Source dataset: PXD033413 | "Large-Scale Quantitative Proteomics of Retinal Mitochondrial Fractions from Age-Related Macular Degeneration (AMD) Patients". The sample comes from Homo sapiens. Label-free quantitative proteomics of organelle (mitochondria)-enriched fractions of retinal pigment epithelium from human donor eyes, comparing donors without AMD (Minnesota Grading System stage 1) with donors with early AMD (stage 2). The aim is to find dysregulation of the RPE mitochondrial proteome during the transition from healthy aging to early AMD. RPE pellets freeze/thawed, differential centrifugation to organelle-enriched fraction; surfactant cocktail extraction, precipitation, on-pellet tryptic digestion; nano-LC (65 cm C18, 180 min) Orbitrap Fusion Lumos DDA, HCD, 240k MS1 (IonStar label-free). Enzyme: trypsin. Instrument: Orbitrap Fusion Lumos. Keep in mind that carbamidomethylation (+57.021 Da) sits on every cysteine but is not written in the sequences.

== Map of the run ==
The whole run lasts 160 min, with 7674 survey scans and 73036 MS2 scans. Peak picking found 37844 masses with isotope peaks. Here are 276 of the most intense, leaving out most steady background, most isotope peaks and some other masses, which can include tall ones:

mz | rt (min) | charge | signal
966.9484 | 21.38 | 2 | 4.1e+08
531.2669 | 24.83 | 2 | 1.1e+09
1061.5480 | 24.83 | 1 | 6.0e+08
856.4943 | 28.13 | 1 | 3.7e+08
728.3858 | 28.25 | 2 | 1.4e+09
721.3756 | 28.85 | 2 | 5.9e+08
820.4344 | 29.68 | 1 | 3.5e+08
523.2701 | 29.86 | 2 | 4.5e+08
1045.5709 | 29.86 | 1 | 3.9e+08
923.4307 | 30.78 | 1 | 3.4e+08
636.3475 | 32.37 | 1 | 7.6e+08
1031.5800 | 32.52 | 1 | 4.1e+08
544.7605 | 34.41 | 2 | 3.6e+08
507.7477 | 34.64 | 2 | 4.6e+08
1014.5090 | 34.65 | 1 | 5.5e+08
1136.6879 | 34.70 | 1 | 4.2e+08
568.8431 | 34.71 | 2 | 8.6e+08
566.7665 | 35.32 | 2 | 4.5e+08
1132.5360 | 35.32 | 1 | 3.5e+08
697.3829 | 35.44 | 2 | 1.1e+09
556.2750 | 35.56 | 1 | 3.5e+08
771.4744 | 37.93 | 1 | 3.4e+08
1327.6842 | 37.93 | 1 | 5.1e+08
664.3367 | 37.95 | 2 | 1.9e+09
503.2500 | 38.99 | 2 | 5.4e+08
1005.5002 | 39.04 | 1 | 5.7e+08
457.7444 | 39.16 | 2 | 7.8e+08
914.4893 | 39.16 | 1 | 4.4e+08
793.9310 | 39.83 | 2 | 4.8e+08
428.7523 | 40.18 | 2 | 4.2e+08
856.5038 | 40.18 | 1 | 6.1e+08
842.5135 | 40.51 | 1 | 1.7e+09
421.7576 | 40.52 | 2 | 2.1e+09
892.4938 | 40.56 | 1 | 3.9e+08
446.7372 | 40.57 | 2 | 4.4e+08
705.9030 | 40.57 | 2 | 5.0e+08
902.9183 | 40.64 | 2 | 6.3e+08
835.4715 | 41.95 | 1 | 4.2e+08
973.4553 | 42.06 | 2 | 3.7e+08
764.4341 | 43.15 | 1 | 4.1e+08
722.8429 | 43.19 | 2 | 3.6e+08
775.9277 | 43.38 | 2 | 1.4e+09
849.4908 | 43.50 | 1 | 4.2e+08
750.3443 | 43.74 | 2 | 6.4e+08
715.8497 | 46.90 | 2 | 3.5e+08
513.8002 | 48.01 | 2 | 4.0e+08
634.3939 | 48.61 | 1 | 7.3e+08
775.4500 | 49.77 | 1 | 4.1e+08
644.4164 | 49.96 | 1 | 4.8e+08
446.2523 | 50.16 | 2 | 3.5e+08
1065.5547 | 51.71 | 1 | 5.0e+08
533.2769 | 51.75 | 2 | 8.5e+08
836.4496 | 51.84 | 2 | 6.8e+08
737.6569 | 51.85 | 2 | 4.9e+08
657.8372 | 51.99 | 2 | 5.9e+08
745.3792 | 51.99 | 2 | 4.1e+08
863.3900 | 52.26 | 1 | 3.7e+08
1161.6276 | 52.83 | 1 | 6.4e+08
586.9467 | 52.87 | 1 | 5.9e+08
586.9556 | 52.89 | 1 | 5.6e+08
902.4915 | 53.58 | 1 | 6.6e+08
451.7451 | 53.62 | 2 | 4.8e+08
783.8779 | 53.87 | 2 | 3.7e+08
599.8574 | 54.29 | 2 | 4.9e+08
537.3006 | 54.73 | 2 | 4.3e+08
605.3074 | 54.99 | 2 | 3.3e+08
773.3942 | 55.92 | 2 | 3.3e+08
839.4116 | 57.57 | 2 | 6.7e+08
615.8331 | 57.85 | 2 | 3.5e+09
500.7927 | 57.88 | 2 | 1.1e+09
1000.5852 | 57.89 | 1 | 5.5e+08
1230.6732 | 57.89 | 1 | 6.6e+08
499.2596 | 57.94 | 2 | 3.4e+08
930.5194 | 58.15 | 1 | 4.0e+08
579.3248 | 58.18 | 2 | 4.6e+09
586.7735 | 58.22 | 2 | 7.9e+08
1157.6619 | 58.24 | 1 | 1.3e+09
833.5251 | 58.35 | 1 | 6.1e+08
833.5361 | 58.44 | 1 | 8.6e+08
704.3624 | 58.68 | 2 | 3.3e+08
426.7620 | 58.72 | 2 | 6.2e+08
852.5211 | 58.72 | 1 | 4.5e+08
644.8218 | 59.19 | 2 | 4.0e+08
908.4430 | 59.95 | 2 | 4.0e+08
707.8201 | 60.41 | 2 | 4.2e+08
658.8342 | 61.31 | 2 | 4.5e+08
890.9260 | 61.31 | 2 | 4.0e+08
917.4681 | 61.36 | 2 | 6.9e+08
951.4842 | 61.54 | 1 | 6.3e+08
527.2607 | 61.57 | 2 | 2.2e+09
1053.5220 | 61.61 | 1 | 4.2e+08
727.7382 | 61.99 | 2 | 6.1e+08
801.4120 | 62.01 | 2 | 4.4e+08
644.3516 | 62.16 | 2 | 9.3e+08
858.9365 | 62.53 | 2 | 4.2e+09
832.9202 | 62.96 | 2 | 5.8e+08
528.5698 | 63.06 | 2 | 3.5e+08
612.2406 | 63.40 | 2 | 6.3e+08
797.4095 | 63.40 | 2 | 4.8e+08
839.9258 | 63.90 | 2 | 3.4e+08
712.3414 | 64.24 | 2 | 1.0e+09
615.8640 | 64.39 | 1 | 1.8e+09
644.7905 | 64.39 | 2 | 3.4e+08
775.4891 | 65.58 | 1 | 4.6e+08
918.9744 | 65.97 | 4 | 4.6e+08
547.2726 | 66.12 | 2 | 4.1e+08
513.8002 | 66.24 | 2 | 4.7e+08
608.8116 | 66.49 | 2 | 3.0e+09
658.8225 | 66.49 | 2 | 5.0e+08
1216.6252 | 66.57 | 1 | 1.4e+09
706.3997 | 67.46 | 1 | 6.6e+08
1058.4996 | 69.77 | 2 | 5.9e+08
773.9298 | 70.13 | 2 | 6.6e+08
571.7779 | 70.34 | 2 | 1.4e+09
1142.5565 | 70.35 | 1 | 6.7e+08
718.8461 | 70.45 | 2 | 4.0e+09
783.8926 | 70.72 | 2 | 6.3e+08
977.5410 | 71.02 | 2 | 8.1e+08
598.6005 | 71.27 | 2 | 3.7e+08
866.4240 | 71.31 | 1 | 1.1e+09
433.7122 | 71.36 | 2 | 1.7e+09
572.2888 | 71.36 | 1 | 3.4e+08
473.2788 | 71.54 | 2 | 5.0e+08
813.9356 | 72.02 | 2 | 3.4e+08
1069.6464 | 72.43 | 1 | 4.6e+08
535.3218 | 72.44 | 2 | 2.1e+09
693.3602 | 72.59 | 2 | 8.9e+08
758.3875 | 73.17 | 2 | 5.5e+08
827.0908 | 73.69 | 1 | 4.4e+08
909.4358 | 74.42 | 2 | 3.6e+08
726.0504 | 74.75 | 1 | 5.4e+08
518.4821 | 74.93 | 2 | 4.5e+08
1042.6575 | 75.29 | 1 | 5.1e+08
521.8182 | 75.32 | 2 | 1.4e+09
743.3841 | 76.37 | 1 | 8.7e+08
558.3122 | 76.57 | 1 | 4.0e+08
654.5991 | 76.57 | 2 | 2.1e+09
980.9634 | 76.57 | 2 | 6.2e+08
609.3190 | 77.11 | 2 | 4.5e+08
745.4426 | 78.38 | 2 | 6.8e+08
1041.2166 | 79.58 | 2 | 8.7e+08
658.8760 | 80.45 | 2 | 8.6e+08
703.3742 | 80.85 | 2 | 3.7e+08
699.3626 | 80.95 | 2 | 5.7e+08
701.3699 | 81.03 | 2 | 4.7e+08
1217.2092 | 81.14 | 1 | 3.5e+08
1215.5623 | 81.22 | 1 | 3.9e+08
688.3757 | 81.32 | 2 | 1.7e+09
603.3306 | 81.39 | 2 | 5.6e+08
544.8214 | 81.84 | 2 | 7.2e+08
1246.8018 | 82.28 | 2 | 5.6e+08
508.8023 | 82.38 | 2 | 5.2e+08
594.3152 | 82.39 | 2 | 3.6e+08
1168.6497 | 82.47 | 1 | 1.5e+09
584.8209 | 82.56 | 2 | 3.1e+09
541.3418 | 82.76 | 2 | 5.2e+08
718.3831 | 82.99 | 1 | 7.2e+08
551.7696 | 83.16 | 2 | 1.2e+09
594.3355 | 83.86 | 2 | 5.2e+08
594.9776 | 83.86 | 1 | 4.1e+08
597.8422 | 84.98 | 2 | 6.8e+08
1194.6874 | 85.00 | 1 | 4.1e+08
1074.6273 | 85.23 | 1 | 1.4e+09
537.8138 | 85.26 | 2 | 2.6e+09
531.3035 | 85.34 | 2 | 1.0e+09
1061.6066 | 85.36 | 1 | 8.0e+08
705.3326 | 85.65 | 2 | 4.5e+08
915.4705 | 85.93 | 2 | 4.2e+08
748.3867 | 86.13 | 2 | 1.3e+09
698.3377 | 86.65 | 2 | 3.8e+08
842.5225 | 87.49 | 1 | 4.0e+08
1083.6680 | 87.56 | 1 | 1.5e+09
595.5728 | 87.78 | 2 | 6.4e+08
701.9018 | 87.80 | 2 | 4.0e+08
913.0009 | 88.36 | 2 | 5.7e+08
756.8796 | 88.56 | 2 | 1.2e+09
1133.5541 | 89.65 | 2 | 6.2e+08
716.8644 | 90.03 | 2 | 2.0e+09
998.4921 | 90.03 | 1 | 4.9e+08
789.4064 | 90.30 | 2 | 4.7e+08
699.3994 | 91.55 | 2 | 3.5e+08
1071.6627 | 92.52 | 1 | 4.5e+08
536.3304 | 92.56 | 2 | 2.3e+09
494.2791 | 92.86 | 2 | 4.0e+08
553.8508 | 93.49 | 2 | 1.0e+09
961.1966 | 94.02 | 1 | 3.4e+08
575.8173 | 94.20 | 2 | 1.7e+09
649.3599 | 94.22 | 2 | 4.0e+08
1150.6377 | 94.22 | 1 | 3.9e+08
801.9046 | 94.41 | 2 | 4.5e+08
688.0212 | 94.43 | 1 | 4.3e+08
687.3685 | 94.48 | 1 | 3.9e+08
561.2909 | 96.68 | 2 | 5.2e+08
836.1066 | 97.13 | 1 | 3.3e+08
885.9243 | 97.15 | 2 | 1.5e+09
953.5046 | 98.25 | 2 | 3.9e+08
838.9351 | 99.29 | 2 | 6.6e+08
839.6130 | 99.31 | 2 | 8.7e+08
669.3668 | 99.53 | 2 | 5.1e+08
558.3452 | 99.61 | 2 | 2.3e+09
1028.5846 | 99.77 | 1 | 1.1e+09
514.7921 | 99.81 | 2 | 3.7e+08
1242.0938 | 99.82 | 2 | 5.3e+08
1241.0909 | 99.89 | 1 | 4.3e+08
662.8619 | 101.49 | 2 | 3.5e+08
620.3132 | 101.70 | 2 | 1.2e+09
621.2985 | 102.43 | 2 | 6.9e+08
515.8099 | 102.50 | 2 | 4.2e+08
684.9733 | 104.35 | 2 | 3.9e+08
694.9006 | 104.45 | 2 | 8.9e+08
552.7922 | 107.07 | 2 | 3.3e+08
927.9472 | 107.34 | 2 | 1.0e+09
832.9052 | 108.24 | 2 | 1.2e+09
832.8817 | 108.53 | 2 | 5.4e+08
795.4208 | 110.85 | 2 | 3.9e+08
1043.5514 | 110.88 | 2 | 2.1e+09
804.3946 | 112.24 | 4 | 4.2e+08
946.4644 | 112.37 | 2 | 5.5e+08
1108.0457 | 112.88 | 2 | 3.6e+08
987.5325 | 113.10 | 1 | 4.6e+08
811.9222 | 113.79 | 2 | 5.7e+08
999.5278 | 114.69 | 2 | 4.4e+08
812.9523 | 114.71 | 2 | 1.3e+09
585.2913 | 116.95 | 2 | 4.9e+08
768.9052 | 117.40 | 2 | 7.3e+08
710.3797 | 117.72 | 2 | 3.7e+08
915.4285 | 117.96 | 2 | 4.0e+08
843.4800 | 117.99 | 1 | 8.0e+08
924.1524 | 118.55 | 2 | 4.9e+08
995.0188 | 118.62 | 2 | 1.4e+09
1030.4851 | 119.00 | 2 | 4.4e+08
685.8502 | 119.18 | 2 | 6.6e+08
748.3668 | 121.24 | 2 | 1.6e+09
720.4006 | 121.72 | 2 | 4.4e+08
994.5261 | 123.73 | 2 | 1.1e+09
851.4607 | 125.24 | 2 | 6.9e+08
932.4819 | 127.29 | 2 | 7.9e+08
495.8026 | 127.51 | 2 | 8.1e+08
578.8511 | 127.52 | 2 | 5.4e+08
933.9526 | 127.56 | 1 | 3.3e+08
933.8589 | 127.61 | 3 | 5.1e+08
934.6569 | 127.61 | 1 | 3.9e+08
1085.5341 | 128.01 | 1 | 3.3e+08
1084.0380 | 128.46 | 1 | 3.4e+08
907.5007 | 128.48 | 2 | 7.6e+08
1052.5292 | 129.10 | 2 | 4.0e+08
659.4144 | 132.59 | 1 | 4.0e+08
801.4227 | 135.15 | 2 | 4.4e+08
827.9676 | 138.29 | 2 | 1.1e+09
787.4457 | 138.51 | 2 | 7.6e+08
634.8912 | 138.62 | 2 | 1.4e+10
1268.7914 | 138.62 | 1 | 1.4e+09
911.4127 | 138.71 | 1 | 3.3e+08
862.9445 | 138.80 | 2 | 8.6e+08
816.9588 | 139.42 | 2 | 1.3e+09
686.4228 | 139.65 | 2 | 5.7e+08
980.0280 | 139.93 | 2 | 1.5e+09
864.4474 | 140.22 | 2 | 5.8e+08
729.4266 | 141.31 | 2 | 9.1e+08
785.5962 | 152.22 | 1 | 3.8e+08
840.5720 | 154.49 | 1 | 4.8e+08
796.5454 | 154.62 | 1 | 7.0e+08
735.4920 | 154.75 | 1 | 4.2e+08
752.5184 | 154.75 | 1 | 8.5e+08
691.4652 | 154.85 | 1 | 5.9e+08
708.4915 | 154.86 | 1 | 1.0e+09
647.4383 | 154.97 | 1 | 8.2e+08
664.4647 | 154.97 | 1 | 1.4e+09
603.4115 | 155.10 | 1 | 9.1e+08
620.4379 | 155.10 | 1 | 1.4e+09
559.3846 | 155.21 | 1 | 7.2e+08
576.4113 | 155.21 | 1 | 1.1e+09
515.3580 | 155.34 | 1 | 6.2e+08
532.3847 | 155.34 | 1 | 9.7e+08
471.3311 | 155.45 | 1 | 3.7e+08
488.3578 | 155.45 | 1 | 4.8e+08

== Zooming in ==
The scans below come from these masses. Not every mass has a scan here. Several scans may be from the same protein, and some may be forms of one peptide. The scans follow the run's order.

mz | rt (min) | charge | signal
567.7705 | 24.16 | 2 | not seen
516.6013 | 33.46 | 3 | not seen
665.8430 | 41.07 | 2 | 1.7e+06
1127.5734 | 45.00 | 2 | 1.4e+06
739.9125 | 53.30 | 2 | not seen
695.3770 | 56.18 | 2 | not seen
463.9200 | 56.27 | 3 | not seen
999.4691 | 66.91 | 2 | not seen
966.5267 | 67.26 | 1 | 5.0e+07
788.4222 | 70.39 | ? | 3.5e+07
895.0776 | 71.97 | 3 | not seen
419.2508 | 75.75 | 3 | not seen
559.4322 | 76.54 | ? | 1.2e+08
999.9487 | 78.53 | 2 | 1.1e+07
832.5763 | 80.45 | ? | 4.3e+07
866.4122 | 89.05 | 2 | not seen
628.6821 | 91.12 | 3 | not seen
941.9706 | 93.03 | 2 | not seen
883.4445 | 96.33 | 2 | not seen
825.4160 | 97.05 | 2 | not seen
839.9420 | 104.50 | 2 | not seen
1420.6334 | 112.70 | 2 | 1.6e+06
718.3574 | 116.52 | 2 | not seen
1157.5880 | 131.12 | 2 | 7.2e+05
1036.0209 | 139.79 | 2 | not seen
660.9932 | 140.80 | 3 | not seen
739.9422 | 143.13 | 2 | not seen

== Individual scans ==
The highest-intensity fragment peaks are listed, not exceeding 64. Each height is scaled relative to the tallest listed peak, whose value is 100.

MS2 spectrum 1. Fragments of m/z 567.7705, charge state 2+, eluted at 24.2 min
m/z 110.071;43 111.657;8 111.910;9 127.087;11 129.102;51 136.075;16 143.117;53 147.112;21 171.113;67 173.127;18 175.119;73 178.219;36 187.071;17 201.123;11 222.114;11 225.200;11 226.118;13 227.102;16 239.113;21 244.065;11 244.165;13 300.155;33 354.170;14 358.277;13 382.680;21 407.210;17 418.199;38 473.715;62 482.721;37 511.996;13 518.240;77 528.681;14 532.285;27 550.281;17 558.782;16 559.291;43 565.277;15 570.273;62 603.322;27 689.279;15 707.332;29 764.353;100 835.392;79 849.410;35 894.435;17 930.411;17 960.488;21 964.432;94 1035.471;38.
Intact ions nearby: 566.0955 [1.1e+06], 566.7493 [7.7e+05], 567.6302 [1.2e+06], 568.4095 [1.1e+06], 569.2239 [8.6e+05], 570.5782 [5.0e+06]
Explained peaks: 175.119: y1, 407.210: y3, 570.273: y4, 707.332: y5, 354.170: y5^2, 764.353: y6, 382.680: y6^2, 835.392: y7, 418.199: y7^2, 964.432: y8, 482.721: y8^2, 1035.471: y9, 518.240: y9^2, 171.113: b2, 300.155: b3, 565.277: b6, 473.715: y8-H2O^2, 143.117: a2, 110.071: immonium H, 136.075: immonium Y
Likeliest peptide: VAEAGHYTMR
Conf.: 99%
Source protein: Platelet-derived growth factor receptor beta (PDGFRB, P09619)

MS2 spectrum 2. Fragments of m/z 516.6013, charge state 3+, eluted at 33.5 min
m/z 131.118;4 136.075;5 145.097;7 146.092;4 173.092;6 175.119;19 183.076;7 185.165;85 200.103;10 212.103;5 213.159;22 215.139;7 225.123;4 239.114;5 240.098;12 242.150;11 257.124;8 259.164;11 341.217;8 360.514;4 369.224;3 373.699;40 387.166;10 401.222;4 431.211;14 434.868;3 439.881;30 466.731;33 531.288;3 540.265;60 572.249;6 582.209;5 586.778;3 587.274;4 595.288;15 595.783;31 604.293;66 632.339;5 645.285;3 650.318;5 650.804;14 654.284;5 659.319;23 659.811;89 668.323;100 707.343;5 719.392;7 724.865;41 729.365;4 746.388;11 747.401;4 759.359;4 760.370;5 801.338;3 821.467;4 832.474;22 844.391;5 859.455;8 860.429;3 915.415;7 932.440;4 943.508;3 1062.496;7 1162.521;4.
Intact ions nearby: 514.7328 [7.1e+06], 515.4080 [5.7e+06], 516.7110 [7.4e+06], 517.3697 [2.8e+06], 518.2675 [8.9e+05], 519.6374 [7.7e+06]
Explained peaks: 175.119: y1, 668.323: y12^2, 724.865: y13^2, 213.159: b2, 595.288: y11-NH3^2, 659.319: y12-H2O^2, 659.811: y12-NH3^2, 185.165: a2
Likeliest peptide: VLETEGSQESTVIR
Conf.: 70%
Source protein: Cingulin-like protein 1 (CGNL1, Q0VF96), if the peptide is right

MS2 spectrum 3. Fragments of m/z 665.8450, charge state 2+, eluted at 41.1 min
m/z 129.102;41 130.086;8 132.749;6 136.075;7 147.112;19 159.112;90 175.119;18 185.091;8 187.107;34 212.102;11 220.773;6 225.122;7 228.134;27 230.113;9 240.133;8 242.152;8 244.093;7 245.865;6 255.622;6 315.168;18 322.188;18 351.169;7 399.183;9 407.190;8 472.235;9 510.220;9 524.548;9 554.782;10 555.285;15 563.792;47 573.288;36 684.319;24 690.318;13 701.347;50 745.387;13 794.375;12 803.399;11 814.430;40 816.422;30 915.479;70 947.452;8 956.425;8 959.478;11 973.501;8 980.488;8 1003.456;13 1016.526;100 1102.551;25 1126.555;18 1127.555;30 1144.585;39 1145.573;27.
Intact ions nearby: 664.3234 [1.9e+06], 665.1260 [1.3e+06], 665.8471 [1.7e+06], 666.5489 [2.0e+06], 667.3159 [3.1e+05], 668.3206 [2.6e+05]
Explained peaks: 147.112: y1, 472.235: y4, 573.288: y5, 701.347: y6, 814.430: y7, 915.479: y8, 1016.526: y9, 1144.585: y10, 187.107: b2, 315.168: b3, 129.102: y1-H2O, 130.086: y1-NH3, 684.319: y6-NH3, 1127.555: y10-NH3, 563.792: y10-H2O^2, 159.112: a2, 212.102: int(QT-H2O), 228.134: int(VQ), 230.113: int(QT), 242.152: int(LQ)
Likeliest peptide: SVQTTLQTD(-h2o)EVK
Conf.: 70%
Could also be: SVQTTLQTDE(-h2o)VK (confidence 10%); SVQTTLQT(-h2o)DEVK (confidence 5%)
Positional isomers that this scan does not fully resolve.
Source protein: Erlin-2 (ERLIN2, O94905) (or a close relative)

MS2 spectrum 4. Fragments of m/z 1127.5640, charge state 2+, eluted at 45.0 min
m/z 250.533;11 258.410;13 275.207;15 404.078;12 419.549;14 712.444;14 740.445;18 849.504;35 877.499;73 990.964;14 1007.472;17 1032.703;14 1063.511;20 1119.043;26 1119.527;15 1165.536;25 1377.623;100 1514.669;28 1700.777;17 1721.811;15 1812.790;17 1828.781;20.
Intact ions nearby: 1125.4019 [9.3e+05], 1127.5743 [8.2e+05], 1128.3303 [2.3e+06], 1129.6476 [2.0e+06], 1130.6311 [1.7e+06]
Explained peaks: 275.207: y2, 1165.536: y9, 1377.623: y11, 1514.669: y12, 1700.777: y13, 1828.781: y14, 1063.511: y17^2, 740.445: b6, 877.499: b7, 1721.811: b14, 712.444: a6, 849.504: a7, 1119.043: precursor-NH3^2
Likeliest peptide: KLALQWHPDNFQNEEEKK
Conf.: 90%
Source protein: DnaJ homolog subfamily C member 3 (DNAJC3, Q13217)

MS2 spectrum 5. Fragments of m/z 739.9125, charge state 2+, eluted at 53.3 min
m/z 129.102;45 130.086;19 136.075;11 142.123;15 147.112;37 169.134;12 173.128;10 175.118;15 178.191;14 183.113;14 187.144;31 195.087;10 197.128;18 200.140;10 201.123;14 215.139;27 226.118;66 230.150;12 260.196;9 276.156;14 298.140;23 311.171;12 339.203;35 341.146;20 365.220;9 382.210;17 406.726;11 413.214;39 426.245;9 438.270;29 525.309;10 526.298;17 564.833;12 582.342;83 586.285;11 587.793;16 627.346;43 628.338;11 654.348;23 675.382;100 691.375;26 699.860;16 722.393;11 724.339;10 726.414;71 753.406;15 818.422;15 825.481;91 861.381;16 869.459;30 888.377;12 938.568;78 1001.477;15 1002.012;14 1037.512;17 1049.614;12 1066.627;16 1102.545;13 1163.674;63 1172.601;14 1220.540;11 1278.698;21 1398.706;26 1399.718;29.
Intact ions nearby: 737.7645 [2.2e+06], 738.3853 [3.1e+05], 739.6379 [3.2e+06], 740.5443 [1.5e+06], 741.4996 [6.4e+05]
Explained peaks: 147.112: y1, 276.156: y2, 413.214: y3, 526.298: y4, 627.346: y5, 726.414: y6, 825.481: y7, 938.568: y8, 1163.674: y10, 582.342: y10^2, 1278.698: y11, 201.123: b2, 654.348: b6, 753.406: b7, 1066.627: b10, 129.102: y1-H2O, 130.086: y1-NH3, 1049.614: y9-NH3, 525.309: y9-NH3^2, 183.113: b2-H2O, 298.140: b3-H2O, 173.128: a2, 187.144: int(TL-CO), 197.128: int(TL-H2O), 215.139: int(TL), 226.118: int(PQ), 339.203: int(PQL), 341.146: int(DPQ), 438.270: int(PQLV)
Likeliest peptide: VTDPQLVVTLHEK
Conf.: 99%
Source protein: Platelet-derived growth factor receptor beta (PDGFRB, P09619)

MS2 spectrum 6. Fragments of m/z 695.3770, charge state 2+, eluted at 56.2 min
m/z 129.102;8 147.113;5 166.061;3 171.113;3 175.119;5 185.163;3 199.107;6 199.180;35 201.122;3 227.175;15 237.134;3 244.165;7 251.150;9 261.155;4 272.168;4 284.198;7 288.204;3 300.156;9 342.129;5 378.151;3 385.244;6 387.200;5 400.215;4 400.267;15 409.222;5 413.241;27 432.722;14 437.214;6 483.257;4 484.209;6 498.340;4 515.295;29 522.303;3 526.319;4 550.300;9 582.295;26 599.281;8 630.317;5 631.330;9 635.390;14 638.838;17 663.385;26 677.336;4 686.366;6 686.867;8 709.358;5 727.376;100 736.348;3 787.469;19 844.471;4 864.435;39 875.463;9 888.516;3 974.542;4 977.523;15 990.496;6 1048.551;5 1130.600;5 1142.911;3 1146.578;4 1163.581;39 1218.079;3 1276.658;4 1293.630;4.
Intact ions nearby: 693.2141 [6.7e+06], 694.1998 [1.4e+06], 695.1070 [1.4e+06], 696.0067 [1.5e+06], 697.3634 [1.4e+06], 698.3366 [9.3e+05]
Explained peaks: 147.113: y1, 727.376: y6, 1163.581: y10, 582.295: y10^2, 1276.658: y11, 638.838: y11^2, 227.175: b2, 663.385: b6, 129.102: y1-H2O, 709.358: y6-H2O, 630.317: y11-NH3^2, 199.180: a2, 635.390: a6, 686.366: precursor-H2O^2, 686.867: precursor-NH3^2, 251.150: int(IH), 300.156: int(LEG), 437.214: int(HLEG)
Likeliest peptide: IIHLEGSYRSSK
Conf.: 65%
Could also be: IIHLGESYRSSK (confidence 5%)
Two adjacent residues could be the other way round.
Source protein: Cingulin-like protein 1 (CGNL1, Q0VF96), if the peptide is right

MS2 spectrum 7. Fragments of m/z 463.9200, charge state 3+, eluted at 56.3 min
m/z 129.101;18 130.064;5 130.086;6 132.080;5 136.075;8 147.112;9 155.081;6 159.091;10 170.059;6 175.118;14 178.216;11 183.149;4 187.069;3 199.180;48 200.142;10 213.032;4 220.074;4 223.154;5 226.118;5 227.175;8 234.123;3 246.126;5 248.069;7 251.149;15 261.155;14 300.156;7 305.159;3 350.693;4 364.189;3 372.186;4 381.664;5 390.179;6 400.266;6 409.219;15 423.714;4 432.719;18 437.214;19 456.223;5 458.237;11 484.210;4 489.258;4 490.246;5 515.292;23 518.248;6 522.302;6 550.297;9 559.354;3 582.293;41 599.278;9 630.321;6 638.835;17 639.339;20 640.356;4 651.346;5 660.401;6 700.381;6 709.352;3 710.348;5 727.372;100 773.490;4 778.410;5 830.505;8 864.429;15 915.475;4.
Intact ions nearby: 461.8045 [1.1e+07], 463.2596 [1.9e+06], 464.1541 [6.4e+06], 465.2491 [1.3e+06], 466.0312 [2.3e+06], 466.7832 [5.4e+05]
Explained peaks: 147.112: y1, 727.372: y6, 364.189: y6^2, 582.293: y10^2, 638.835: y11^2, 227.175: b2, 129.101: y1-H2O, 130.086: y1-NH3, 710.348: y6-NH3, 630.321: y11-NH3^2, 199.180: a2, 187.069: int(EG), 223.154: int(IH-CO), 251.149: int(IH), 300.156: int(LEG), 437.214: int(HLEG), 136.075: immonium Y, 639.339: y11^2 M+1
Likeliest peptide: IIHLEGSYRSSK
Conf.: 85%
Source protein: Cingulin-like protein 1 (CGNL1, Q0VF96)

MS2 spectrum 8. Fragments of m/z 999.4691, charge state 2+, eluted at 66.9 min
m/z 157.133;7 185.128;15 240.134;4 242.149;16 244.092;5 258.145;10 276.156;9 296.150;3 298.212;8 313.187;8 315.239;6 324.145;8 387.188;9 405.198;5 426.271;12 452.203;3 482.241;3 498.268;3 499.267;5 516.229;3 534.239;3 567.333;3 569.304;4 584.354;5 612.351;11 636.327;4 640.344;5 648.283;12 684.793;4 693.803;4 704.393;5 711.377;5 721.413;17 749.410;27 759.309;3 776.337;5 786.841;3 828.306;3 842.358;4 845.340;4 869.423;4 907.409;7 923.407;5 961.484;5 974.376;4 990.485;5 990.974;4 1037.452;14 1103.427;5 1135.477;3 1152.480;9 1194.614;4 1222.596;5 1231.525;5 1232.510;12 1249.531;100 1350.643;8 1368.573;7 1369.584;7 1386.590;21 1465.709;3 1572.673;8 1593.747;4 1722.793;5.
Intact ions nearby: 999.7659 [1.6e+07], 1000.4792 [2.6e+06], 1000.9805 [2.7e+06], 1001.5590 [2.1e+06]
Explained peaks: 276.156: y2, 405.198: y3, 534.239: y4, 648.283: y5, 776.337: y6, 923.407: y7, 1037.452: y8, 1152.480: y9, 1249.531: y10, 1386.590: y11, 693.803: y11^2, 1572.673: y12, 786.841: y12^2, 907.409: y14^2, 185.128: b2, 298.212: b3, 426.271: b4, 612.351: b5, 749.410: b6, 961.484: b8, 1222.596: b10, 1593.747: b13, 1722.793: b14, 258.145: y2-H2O, 387.188: y3-H2O, 516.229: y4-H2O, 759.309: y6-NH3, 1231.525: y10-H2O, 1232.510: y10-NH3, 1368.573: y11-H2O, 684.793: y11-H2O^2, 842.358: y13-NH3^2, 157.133: a2, 584.354: a5, 721.413: a6, 242.149: int(LQ), 244.092: int(NE), 296.150: int(WH-CO), 313.187: int(ALQ), 324.145: int(WH), 452.203: int(QWH), 499.267: int(ALQW), 1369.584: y11-H2O M+1
Likeliest peptide: LALQWHPDNFQNEEEK
Conf.: 99%
Source protein: DnaJ homolog subfamily C member 3 (DNAJC3, Q13217)

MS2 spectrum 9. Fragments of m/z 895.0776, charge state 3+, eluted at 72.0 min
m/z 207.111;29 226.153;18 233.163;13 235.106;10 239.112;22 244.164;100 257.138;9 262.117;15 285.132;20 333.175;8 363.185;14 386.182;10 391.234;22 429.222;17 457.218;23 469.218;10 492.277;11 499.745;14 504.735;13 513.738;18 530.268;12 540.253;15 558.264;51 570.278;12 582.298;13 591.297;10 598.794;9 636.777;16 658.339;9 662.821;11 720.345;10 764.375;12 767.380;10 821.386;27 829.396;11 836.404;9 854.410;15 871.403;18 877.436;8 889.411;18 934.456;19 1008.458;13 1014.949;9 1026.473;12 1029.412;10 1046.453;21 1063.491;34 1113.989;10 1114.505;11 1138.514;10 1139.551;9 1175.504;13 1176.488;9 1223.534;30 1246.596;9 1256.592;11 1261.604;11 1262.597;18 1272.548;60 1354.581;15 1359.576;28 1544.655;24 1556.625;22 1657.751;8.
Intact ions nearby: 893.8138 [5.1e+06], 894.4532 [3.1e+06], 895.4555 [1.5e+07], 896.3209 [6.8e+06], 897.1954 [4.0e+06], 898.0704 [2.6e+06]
Explained peaks: 244.164: y2, 391.234: y3, 492.277: y4, 829.396: y7, 1046.453: y9, 1175.504: y10, 1272.548: y11, 636.777: y11^2, 1359.576: y12, 1544.655: y14, 1657.751: y15, 1063.491: y19^2, 1113.989: y20^2, 457.218: b4, 558.264: b5, 889.411: b8, 1026.473: b9, 513.738: b9^2, 1139.551: b10, 570.278: b10^2, 598.794: b11^2, 662.821: b12^2, 1014.949: b19^2, 226.153: y2-H2O, 1029.412: y9-NH3, 540.253: b5-H2O, 871.403: b8-H2O, 1008.458: b9-H2O, 504.735: b9-H2O^2, 429.222: a4, 530.268: a5, 239.112: int(HT), 257.138: int(FH-CO), 285.132: int(FH), 386.182: int(TFH), 469.218: int(PFSH), 582.298: int(PFSHL)
Likeliest peptide: ATFHTPFSHLGQSPEGCSSYTFPK
Conf.: 99%
Source protein: Enoyl-CoA delta isomerase 2 (ECI2, O75521)
Probable co-eluting peptide: AYSDMCELTEEVSEK, charge 2, m/z 895.87; its peaks: 235.106: b2, 363.185: y3, 591.297: y5, 821.386: y7, 1223.534: y10, 1354.581: y11, 1556.625: y13

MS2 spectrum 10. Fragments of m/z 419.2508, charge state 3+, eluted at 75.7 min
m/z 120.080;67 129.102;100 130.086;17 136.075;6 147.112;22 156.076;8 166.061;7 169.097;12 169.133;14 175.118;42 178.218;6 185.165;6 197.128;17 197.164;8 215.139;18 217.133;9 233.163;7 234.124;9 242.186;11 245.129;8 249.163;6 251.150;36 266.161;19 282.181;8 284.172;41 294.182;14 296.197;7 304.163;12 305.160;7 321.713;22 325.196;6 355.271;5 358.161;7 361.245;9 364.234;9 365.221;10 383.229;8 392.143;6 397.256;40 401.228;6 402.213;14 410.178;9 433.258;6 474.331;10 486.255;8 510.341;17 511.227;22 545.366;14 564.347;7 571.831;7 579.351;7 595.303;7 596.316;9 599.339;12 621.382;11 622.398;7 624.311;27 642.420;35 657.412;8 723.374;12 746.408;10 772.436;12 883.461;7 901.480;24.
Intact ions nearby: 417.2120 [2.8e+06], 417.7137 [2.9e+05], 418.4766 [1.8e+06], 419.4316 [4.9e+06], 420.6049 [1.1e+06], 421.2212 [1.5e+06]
Explained peaks: 147.112: y1, 284.172: y2, 397.256: y3, 510.341: y4, 657.412: y5, 772.436: y6, 901.480: y7, 571.831: y9^2, 242.186: b2, 355.271: b3, 599.339: b5, 746.408: b6, 129.102: y1-H2O, 130.086: y1-NH3, 266.161: y2-H2O, 883.461: y7-H2O, 169.133: b3-H2O^2, 358.161: int(IED), 364.234: int(ILH), 392.143: int(EDF), 486.255: int(KIED), 120.080: immonium F
Likeliest peptide: LKIEDFILHK
Conf.: 99%
Source protein: Protein kinase C theta type (PRKCQ, Q04759)

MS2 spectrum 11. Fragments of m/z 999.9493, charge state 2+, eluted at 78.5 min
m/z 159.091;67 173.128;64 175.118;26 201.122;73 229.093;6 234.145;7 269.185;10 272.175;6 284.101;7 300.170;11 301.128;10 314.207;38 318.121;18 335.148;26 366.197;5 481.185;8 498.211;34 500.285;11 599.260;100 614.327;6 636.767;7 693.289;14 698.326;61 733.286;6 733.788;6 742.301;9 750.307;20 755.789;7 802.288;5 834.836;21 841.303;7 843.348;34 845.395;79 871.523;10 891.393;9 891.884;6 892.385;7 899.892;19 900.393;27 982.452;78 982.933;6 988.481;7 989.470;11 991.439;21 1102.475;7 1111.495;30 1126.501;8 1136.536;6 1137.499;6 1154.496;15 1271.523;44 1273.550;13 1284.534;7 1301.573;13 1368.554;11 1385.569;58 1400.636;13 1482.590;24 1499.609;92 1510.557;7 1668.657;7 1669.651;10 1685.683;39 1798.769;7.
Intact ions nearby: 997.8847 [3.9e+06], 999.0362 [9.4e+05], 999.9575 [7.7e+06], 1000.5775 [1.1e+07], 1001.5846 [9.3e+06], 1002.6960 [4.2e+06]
Explained peaks: 175.118: y1, 335.148: y2, 498.211: y3, 599.260: y4, 698.326: y5, 845.395: y6, 982.452: y7, 1111.495: y8, 1271.523: y9, 1385.569: y10, 693.289: y10^2, 1499.609: y11, 750.307: y11^2, 1685.683: y12, 843.348: y12^2, 1798.769: y13, 899.892: y13^2, 201.122: b2, 314.207: b3, 500.285: b4, 614.327: b5, 1154.496: b9, 1301.573: b10, 1400.636: b11, 318.121: y2-NH3, 481.185: y3-NH3, 1482.590: y11-NH3, 1668.657: y12-NH3, 834.836: y12-NH3^2, 1284.534: b10-NH3, 173.128: a2, 1126.501: a9, 991.439: precursor-NH3^2, 229.093: int(NN), 272.175: int(LW-CO), 300.170: int(LW), 301.128: int(WN), 159.091: immonium W, 900.393: y13^2 M+1, 1669.651: y12-NH3 M+1
Likeliest peptide: SLLWNNCEHFVTYCR
Conf.: 99%
Source protein: Lecithin retinol acyltransferase (LRAT, O95237)

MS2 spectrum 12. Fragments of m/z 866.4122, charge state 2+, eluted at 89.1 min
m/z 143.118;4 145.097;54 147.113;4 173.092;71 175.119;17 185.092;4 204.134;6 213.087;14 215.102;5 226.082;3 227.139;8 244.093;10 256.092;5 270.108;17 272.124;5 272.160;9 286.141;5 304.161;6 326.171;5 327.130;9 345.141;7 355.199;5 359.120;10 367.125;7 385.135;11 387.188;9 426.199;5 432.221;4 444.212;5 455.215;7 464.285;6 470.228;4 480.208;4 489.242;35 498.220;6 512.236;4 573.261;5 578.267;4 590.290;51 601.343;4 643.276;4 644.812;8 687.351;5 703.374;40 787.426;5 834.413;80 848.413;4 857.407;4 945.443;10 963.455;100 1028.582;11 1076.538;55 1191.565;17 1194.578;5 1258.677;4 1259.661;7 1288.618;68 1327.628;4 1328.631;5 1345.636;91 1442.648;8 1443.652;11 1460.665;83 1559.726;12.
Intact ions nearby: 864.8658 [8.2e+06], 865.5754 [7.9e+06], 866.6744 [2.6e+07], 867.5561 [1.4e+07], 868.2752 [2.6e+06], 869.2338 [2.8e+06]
Explained peaks: 175.119: y1, 304.161: y2, 432.221: y3, 489.242: y4, 590.290: y5, 703.374: y6, 834.413: y7, 963.455: y8, 1076.538: y9, 1191.565: y10, 1288.618: y11, 644.812: y11^2, 1345.636: y12, 1460.665: y13, 1559.726: y14, 173.092: b2, 272.160: b3, 387.188: b4, 444.212: b5, 573.261: y5-NH3, 945.443: y8-H2O, 1327.628: y12-H2O, 1442.648: y13-H2O, 1443.652: y13-NH3, 426.199: b5-H2O, 145.097: a2, 857.407: precursor-H2O^2, 185.092: int(PD-CO), 213.087: int(PD), 215.102: int(VD), 270.108: int(DGP), 272.124: int(VDG), 286.141: int(AVD), 326.171: int(PDL), 385.135: int(DGPD), 455.215: int(PDLE), 1328.631: y12-H2O M+1
Likeliest peptide: TAVDGPDLEMLTGQER
Conf.: 99%
Source protein: Peptidyl-prolyl cis-trans isomerase FKBP8 (FKBP8, Q14318)

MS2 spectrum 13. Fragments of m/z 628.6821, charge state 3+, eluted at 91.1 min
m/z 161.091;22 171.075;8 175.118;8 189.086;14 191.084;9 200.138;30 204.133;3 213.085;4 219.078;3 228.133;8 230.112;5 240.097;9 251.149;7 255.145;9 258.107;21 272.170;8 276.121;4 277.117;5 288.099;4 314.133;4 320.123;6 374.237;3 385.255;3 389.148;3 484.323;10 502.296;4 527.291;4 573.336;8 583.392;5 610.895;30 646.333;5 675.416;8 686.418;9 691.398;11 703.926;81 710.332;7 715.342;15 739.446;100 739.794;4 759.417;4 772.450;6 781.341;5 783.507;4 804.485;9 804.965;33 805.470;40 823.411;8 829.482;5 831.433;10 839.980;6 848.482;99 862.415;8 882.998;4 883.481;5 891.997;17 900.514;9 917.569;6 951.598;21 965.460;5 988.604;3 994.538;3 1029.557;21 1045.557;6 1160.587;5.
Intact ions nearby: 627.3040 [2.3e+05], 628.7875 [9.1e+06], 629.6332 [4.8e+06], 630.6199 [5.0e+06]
Explained peaks: 175.118: y1, 272.170: y2, 385.255: y3, 484.323: y4, 583.392: y5, 783.507: y7, 951.598: y9, 610.895: y11^2, 675.416: y12^2, 703.926: y13^2, 739.446: y14^2, 804.965: y15^2, 848.482: y16^2, 891.997: y17^2, 189.086: b2, 276.121: b3, 255.145: y2-NH3, 882.998: y17-H2O^2, 883.481: y17-NH3^2, 171.075: b2-H2O, 258.107: b3-H2O, 389.148: b4-H2O, 161.091: a2, 191.084: int(SM-CO), 219.078: int(SM), 805.470: y15^2 M+1
Likeliest peptide: TSSMAGELRPASLVVLPR
Conf.: 99%
Source protein: D-glutamate cyclase, mitochondrial (DGLUCY, Q7Z3D6)

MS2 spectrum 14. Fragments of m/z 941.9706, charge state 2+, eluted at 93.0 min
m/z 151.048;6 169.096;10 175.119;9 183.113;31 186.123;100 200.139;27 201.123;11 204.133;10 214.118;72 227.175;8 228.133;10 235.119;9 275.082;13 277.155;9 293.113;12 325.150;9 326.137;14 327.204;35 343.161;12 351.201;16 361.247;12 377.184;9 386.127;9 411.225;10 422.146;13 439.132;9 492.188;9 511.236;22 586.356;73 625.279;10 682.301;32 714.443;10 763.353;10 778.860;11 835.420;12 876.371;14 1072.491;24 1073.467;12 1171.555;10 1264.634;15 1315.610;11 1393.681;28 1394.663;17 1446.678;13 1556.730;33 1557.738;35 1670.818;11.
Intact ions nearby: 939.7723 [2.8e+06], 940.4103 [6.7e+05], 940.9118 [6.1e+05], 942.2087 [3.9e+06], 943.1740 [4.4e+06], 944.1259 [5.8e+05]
Explained peaks: 361.247: y3, 586.356: y5, 714.443: y6, 1264.634: y10, 1393.681: y11, 1556.730: y12, 778.860: y12^2, 835.420: y13^2, 214.118: b2, 327.204: b3, 1394.663: b11, 186.123: a2, 275.082: int(NC), 277.155: int(IY), 293.113: int(YE), 422.146: int(NCF), 1557.738: y12 M+1
Likeliest peptide: NVIYEENCFKPQTIK
Conf.: 99%
Source protein: ERO1-like protein alpha (ERO1A, Q96HE7)

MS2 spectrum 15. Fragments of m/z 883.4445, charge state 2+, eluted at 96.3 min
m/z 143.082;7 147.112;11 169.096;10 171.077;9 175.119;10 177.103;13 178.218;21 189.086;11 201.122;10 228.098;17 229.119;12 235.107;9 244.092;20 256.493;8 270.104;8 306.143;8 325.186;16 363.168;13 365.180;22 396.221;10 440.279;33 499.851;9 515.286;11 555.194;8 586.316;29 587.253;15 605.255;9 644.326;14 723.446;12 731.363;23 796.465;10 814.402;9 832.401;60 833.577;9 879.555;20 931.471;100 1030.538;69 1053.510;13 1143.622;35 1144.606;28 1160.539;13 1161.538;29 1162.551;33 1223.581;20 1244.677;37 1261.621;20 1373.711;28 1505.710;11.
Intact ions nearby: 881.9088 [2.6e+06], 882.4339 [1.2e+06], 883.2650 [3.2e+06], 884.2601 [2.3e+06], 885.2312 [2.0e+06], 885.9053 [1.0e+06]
Explained peaks: 147.112: y1, 515.286: y5, 644.326: y6, 832.401: y8, 931.471: y9, 1030.538: y10, 1143.622: y11, 1244.677: y12, 1373.711: y13, 189.086: b2, 171.077: b2-H2O, 228.098: b3-H2O, 605.255: b6-H2O, 201.122: int(VT), 306.143: int(TGF)
Likeliest peptide: STGFETLVVTSED(-h2o)GITK
Conf.: 60%
Could also be: STGFETLVVTSEDGIT(-h2o)K (confidence 25%)
Positional isomers that this scan does not fully resolve.
Source protein: Enoyl-CoA delta isomerase 2 (ECI2, O75521)

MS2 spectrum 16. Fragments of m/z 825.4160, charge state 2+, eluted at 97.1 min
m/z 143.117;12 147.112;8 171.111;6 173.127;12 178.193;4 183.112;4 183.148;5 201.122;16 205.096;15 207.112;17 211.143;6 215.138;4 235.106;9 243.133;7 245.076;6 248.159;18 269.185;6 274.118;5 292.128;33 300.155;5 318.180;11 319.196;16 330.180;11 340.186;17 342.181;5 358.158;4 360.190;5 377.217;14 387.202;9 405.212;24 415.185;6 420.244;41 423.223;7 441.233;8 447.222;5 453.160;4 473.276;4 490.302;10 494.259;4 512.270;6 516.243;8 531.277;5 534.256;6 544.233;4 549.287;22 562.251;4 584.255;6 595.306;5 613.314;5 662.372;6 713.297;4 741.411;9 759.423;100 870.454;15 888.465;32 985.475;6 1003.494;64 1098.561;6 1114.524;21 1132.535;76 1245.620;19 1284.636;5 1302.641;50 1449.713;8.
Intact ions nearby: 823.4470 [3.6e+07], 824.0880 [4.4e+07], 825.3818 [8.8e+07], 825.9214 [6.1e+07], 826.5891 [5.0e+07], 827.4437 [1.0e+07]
Explained peaks: 147.112: y1, 248.159: y2, 319.196: y3, 420.244: y4, 549.287: y5, 662.372: y6, 759.423: y7, 888.465: y8, 1003.494: y9, 1132.535: y10, 1245.620: y11, 1302.641: y12, 1449.713: y13, 201.122: b2, 405.212: b4, 531.277: y5-H2O, 741.411: y7-H2O, 870.454: y8-H2O, 985.475: y9-H2O, 1114.524: y10-H2O, 1284.636: y12-H2O, 183.112: b2-H2O, 330.180: b3-H2O, 387.202: b4-H2O, 173.127: a2, 377.217: a4, 143.117: int(GL-CO), 171.111: int(GL), 183.148: int(PL-CO), 205.096: int(FG), 207.112: int(SF-CO), 211.143: int(PL), 215.138: int(LE-CO), 235.106: int(SF), 243.133: int(LE), 245.076: int(ED), 274.118: int(SFG-H2O), 292.128: int(SFG), 300.155: int(GLE), 318.180: int(FGL), 340.186: int(EPL), 358.158: int(LED), 415.185: int(GLED), 441.233: int(PLET), 447.222: int(FGLE), 512.270: int(PLETA), 613.314: int(PLETAT)
Likeliest peptide: LSFGLEDEPLETATK
Conf.: 99%
Source protein: Erlin-2 (ERLIN2, O94905)

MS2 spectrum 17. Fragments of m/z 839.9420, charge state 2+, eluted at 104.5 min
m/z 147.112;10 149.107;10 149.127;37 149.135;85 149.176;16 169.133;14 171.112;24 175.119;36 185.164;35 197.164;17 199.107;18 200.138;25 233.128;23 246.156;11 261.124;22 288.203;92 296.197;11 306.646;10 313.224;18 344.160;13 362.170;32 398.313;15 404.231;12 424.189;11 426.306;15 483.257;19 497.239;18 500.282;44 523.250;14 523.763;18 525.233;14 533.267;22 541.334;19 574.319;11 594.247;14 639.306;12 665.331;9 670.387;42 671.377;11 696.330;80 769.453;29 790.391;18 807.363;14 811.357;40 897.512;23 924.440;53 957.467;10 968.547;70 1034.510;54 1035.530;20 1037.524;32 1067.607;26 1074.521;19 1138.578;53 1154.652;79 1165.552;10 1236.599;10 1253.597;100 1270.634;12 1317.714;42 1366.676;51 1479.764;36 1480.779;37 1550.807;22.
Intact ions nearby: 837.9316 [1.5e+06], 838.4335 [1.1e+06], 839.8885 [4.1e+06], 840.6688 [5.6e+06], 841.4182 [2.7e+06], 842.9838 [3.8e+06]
Explained peaks: 175.119: y1, 288.203: y2, 500.282: y4, 670.387: y6, 769.453: y7, 897.512: y8, 968.547: y9, 1154.652: y11, 1317.714: y12, 1480.779: y13, 199.107: b2, 362.170: b3, 525.233: b4, 483.257: y4-NH3, 344.160: b3-H2O, 171.112: a2, 497.239: a4, 424.189: int(PYY)
Likeliest peptide: TPYYSVAQVGIPDLR
Conf.: 99%
Source protein: Vacuolar fusion protein MON1 homolog A (MON1A, Q86VX9)
Probable co-eluting peptide: KALIDTLLDGYETAR, charge 2, m/z 839.95; its peaks: 200.138: b2, 246.156: y2, 313.224: b3, 426.306: b4, 541.334: b5, 639.306: y5, 696.330: y6, 811.357: y7, 924.440: y8, 1037.524: y9, 1138.578: y10, 1253.597: y11, 1366.676: y12, 1479.764: y13, 1550.807: y14

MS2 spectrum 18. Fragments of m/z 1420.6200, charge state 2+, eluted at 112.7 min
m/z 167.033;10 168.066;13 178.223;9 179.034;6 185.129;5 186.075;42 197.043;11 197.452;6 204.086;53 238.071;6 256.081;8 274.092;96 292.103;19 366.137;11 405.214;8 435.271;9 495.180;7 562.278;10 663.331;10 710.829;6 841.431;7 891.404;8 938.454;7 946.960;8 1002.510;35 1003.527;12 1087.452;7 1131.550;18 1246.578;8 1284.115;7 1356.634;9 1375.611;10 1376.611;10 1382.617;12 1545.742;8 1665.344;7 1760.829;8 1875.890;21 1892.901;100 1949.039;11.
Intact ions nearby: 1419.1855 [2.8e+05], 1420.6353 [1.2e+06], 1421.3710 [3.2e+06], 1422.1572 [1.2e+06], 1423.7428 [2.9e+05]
Explained peaks: 562.278: y5, 663.331: y6, 1002.510: y9, 1131.550: y10, 1246.578: y11, 1375.611: y12, 1545.742: y14, 405.214: b4, 891.404: b8, 1760.829: b16, 168.066: HexNAc-2H2O, 186.075: HexNAc-H2O, 204.086: HexNAc, 274.092: NeuAc-H2O, 292.103: NeuAc, 366.137: HexHexNAc, 946.960: Y0^2, 1892.901: Y0, 1376.611: y12 M+1
Likeliest peptide: LSFGLEDEPLETATKEN, carrying O-linked sugar of composition HexNAc1Hex1NeuAc2 (+947.323 Da) at an undetermined site
Conf.: 90%
Source protein: Erlin-2 (ERLIN2, O94905)

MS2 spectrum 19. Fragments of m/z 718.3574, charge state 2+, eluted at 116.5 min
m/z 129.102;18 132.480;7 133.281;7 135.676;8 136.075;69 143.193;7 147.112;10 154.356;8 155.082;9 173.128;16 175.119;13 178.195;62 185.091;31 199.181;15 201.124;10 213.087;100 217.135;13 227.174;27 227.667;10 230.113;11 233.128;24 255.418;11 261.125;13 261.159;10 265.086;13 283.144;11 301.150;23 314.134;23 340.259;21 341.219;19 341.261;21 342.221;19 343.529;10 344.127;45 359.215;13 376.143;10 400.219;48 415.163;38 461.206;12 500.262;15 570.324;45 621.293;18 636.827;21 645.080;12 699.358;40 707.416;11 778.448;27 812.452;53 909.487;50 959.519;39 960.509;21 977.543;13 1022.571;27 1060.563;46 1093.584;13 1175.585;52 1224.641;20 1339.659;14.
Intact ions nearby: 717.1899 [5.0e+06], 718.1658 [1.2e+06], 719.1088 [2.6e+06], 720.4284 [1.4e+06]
Explained peaks: 147.112: y1, 301.150: y3, 400.219: y4, 570.324: y6, 699.358: y7, 812.452: y8, 959.519: y9, 1060.563: y10, 1175.585: y11, 636.827: y12^2, 261.125: b2, 129.102: y1-H2O, 233.128: a2, 314.134: int(PDT), 461.206: int(PDTF), 136.075: immonium Y
Likeliest peptide: YPDTFLEGIVN(-nh3)GK
Conf.: 75%
Source protein: BTB/POZ domain-containing protein KCTD4 (KCTD4, Q8WVF5), if the peptide is right

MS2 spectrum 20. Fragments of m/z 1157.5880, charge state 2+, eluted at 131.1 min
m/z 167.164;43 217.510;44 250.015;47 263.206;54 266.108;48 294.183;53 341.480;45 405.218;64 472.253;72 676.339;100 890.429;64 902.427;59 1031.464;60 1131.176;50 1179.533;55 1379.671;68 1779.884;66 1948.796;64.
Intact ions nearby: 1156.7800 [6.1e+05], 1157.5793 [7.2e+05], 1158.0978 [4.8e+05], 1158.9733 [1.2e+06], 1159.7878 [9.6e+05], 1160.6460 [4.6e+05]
Explained peaks: 294.183: y2, 472.253: b4, 676.339: b6, 902.427: b8, 1031.464: b9, 1779.884: b16, 890.429: b16^2, 405.218: y3-NH3
Likeliest peptide: SRLDGFPEEFSISSNIIQFK
Conf.: 90%
Source protein: BTB/POZ domain-containing protein KCTD4 (KCTD4, Q8WVF5)

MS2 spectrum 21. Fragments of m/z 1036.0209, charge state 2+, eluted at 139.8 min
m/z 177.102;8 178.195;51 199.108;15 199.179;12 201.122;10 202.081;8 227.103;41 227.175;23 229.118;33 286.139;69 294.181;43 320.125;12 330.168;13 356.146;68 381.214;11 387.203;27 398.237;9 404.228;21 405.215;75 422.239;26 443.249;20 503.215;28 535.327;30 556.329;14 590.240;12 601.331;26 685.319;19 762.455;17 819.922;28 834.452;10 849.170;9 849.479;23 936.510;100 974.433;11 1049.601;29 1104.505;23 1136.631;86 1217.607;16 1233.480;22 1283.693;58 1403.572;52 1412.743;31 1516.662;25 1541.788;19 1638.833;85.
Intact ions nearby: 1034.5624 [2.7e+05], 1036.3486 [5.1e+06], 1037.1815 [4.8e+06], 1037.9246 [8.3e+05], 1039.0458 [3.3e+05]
Explained peaks: 294.181: y2, 422.239: y3, 535.327: y4, 762.455: y6, 849.479: y7, 936.510: y8, 1049.601: y9, 1136.631: y10, 1283.693: y11, 1412.743: y12, 1541.788: y13, 1638.833: y14, 819.922: y14^2, 229.118: b2, 286.139: b3, 404.228: y3-H2O, 405.215: y3-NH3, 201.122: a2, 199.108: int(PE-CO), 199.179: int(II-CO), 202.081: int(SN), 227.103: int(PE), 227.175: int(II), 320.125: int(DGF), 356.146: int(PEE), 503.215: int(FPEE)
Likeliest peptide: LDGFPEEFSISSNIIQFK
Conf.: 99%
Source protein: BTB/POZ domain-containing protein KCTD4 (KCTD4, Q8WVF5)

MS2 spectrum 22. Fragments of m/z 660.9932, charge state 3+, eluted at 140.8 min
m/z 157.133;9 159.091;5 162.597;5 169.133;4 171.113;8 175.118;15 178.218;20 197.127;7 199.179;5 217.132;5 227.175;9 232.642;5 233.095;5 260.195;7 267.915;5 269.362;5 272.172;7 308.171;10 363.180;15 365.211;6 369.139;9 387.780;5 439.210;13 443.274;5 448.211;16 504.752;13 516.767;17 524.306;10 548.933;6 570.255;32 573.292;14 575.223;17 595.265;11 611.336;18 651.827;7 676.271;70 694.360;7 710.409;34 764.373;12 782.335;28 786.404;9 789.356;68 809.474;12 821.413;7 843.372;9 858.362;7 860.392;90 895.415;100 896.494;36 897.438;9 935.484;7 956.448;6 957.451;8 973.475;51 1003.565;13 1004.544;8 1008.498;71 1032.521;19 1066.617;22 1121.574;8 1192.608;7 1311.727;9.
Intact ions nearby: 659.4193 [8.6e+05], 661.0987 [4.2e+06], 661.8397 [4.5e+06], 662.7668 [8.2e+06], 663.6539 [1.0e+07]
Explained peaks: 175.118: y1, 363.180: y3, 575.223: y5, 676.271: y6, 789.356: y7, 860.392: y8, 973.475: y9, 171.113: b2, 308.171: b3, 439.210: b4, 570.255: b5, 782.335: b7, 895.415: b8, 448.211: b8^2, 1008.498: b9, 504.752: b9^2, 1121.574: b10, 1192.608: b11, 843.372: y8-NH3, 956.448: y9-NH3, 199.179: int(IL-CO), 227.175: int(IL)
Likeliest peptide: VAHMMPDILLALTDD(-h2o)MGR
Conf.: 45%
Could also be: VAHMMPDILLALTD(-h2o)DMGR (confidence 45%)
Positional isomers that this scan does not fully resolve.
Source protein: Lecithin retinol acyltransferase (LRAT, O95237)

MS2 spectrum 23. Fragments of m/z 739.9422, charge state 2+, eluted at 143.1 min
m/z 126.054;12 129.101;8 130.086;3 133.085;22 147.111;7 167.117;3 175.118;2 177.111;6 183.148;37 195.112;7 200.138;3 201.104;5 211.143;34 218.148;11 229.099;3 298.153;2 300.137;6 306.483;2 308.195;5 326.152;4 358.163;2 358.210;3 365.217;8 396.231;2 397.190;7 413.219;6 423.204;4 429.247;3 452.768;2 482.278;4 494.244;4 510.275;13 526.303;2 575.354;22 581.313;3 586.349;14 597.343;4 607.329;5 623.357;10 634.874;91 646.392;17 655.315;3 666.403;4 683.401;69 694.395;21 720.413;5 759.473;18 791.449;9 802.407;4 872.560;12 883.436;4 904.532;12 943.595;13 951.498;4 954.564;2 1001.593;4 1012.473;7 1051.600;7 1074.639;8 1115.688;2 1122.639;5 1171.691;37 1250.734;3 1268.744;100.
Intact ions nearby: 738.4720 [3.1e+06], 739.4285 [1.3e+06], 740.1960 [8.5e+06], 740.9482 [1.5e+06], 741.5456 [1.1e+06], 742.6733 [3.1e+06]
Explained peaks: 147.111: y1, 218.148: y2, 365.217: y3, 575.354: y5, 646.392: y6, 759.473: y7, 872.560: y8, 943.595: y9, 1074.639: y10, 1171.691: y11, 586.349: y11^2, 1268.744: y12, 634.874: y12^2, 683.401: y13^2, 211.143: b2, 308.195: b3, 607.329: b6, 720.413: b7, 904.532: b9, 1001.593: b10, 129.101: y1-H2O, 130.086: y1-NH3, 200.138: y2-H2O, 183.148: a2, 167.117: int(PP-CO), 195.112: int(PP), 201.104: int(PM-CO), 229.099: int(PM), 300.137: int(PMA), 326.152: int(PPM), 358.210: int(PLF), 397.190: int(PPMA), 413.219: int(PMAI), 423.204: int(PPPM), 429.247: int(APLF), 494.244: int(PPPMA), 510.275: int(PPMAI), 526.303: int(PMAII), 597.343: int(PMAIIA), 623.357: int(PPMAII)
Likeliest peptide: IPPPMAIIAPLFAK
Conf.: 99%
Source protein: Visual pigment-like receptor peropsin (RRH, O14718)

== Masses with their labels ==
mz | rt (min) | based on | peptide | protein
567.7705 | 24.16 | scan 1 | VAEAGHYTMR | PDGFRB
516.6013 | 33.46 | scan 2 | VLETEGSQESTVIR (uncertain) | CGNL1, if the peptide is right
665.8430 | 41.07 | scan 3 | SVQTTLQTD(-h2o)EVK (site uncertain) | ERLIN2 (or a close relative)
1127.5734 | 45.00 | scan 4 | KLALQWHPDNFQNEEEKK | DNAJC3
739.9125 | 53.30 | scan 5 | VTDPQLVVTLHEK | PDGFRB
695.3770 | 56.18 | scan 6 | IIHLEGSYRSSK (uncertain) | CGNL1, if the peptide is right
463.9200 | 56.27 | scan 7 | IIHLEGSYRSSK | CGNL1
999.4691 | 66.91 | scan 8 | LALQWHPDNFQNEEEK | DNAJC3
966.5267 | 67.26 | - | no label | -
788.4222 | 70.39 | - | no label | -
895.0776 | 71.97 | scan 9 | ATFHTPFSHLGQSPEGCSSYTFPK | ECI2
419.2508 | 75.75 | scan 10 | LKIEDFILHK | PRKCQ
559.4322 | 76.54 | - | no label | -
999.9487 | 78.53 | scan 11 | SLLWNNCEHFVTYCR | LRAT
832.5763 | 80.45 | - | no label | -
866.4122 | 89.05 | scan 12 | TAVDGPDLEMLTGQER | FKBP8
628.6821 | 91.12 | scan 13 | TSSMAGELRPASLVVLPR | DGLUCY
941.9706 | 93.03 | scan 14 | NVIYEENCFKPQTIK | ERO1A
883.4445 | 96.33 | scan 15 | STGFETLVVTSED(-h2o)GITK (site uncertain) | ECI2
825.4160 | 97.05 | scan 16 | LSFGLEDEPLETATK | ERLIN2
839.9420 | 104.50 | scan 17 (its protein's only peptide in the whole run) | TPYYSVAQVGIPDLR | MON1A (rests on one peptide)
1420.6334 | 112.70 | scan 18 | LSFGLEDEPLETATKEN, carrying O-linked sugar of composition HexNAc1Hex1NeuAc2 (+947.323 Da) at an undetermined site | ERLIN2
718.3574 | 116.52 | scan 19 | YPDTFLEGIVN(-nh3)GK (uncertain) | KCTD4, if the peptide is right
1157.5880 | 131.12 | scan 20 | SRLDGFPEEFSISSNIIQFK | KCTD4
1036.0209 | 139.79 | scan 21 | LDGFPEEFSISSNIIQFK | KCTD4
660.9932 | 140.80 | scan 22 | VAHMMPDILLALTDD(-h2o)MGR (site uncertain) | LRAT
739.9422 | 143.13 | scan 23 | IPPPMAIIAPLFAK | RRH

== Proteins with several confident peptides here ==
- Scans 1 and 5: 2 peptides of Platelet-derived growth factor receptor beta (PDGFRB, P09619). These scans cover residues 151-163 and 388-397 of its 1106 residues.
- Scans 3, 16 and 18: 3 peptides of Erlin-2 (ERLIN2, O94905). These scans cover residues 61-72 and 323-339 of its 339 residues. 1 of the peptides could also come from a close relative.
- Scans 4 and 8: 2 peptides of DnaJ homolog subfamily C member 3 (DNAJC3, Q13217). These scans cover residues 416-433 of its 504 residues.
- Scans 9 and 15: 2 peptides of Enoyl-CoA delta isomerase 2 (ECI2, O75521). These scans cover residues 136-152 and 266-289 of its 394 residues.
- Scans 11 and 22: 2 peptides of Lecithin retinol acyltransferase (LRAT, O95237). These scans cover residues 70-87 and 155-169 of its 230 residues.
- Scans 20 and 21: 2 peptides of BTB/POZ domain-containing protein KCTD4 (KCTD4, Q8WVF5). These scans cover residues 178-197 of its 259 residues. Scan 19 may belong here too.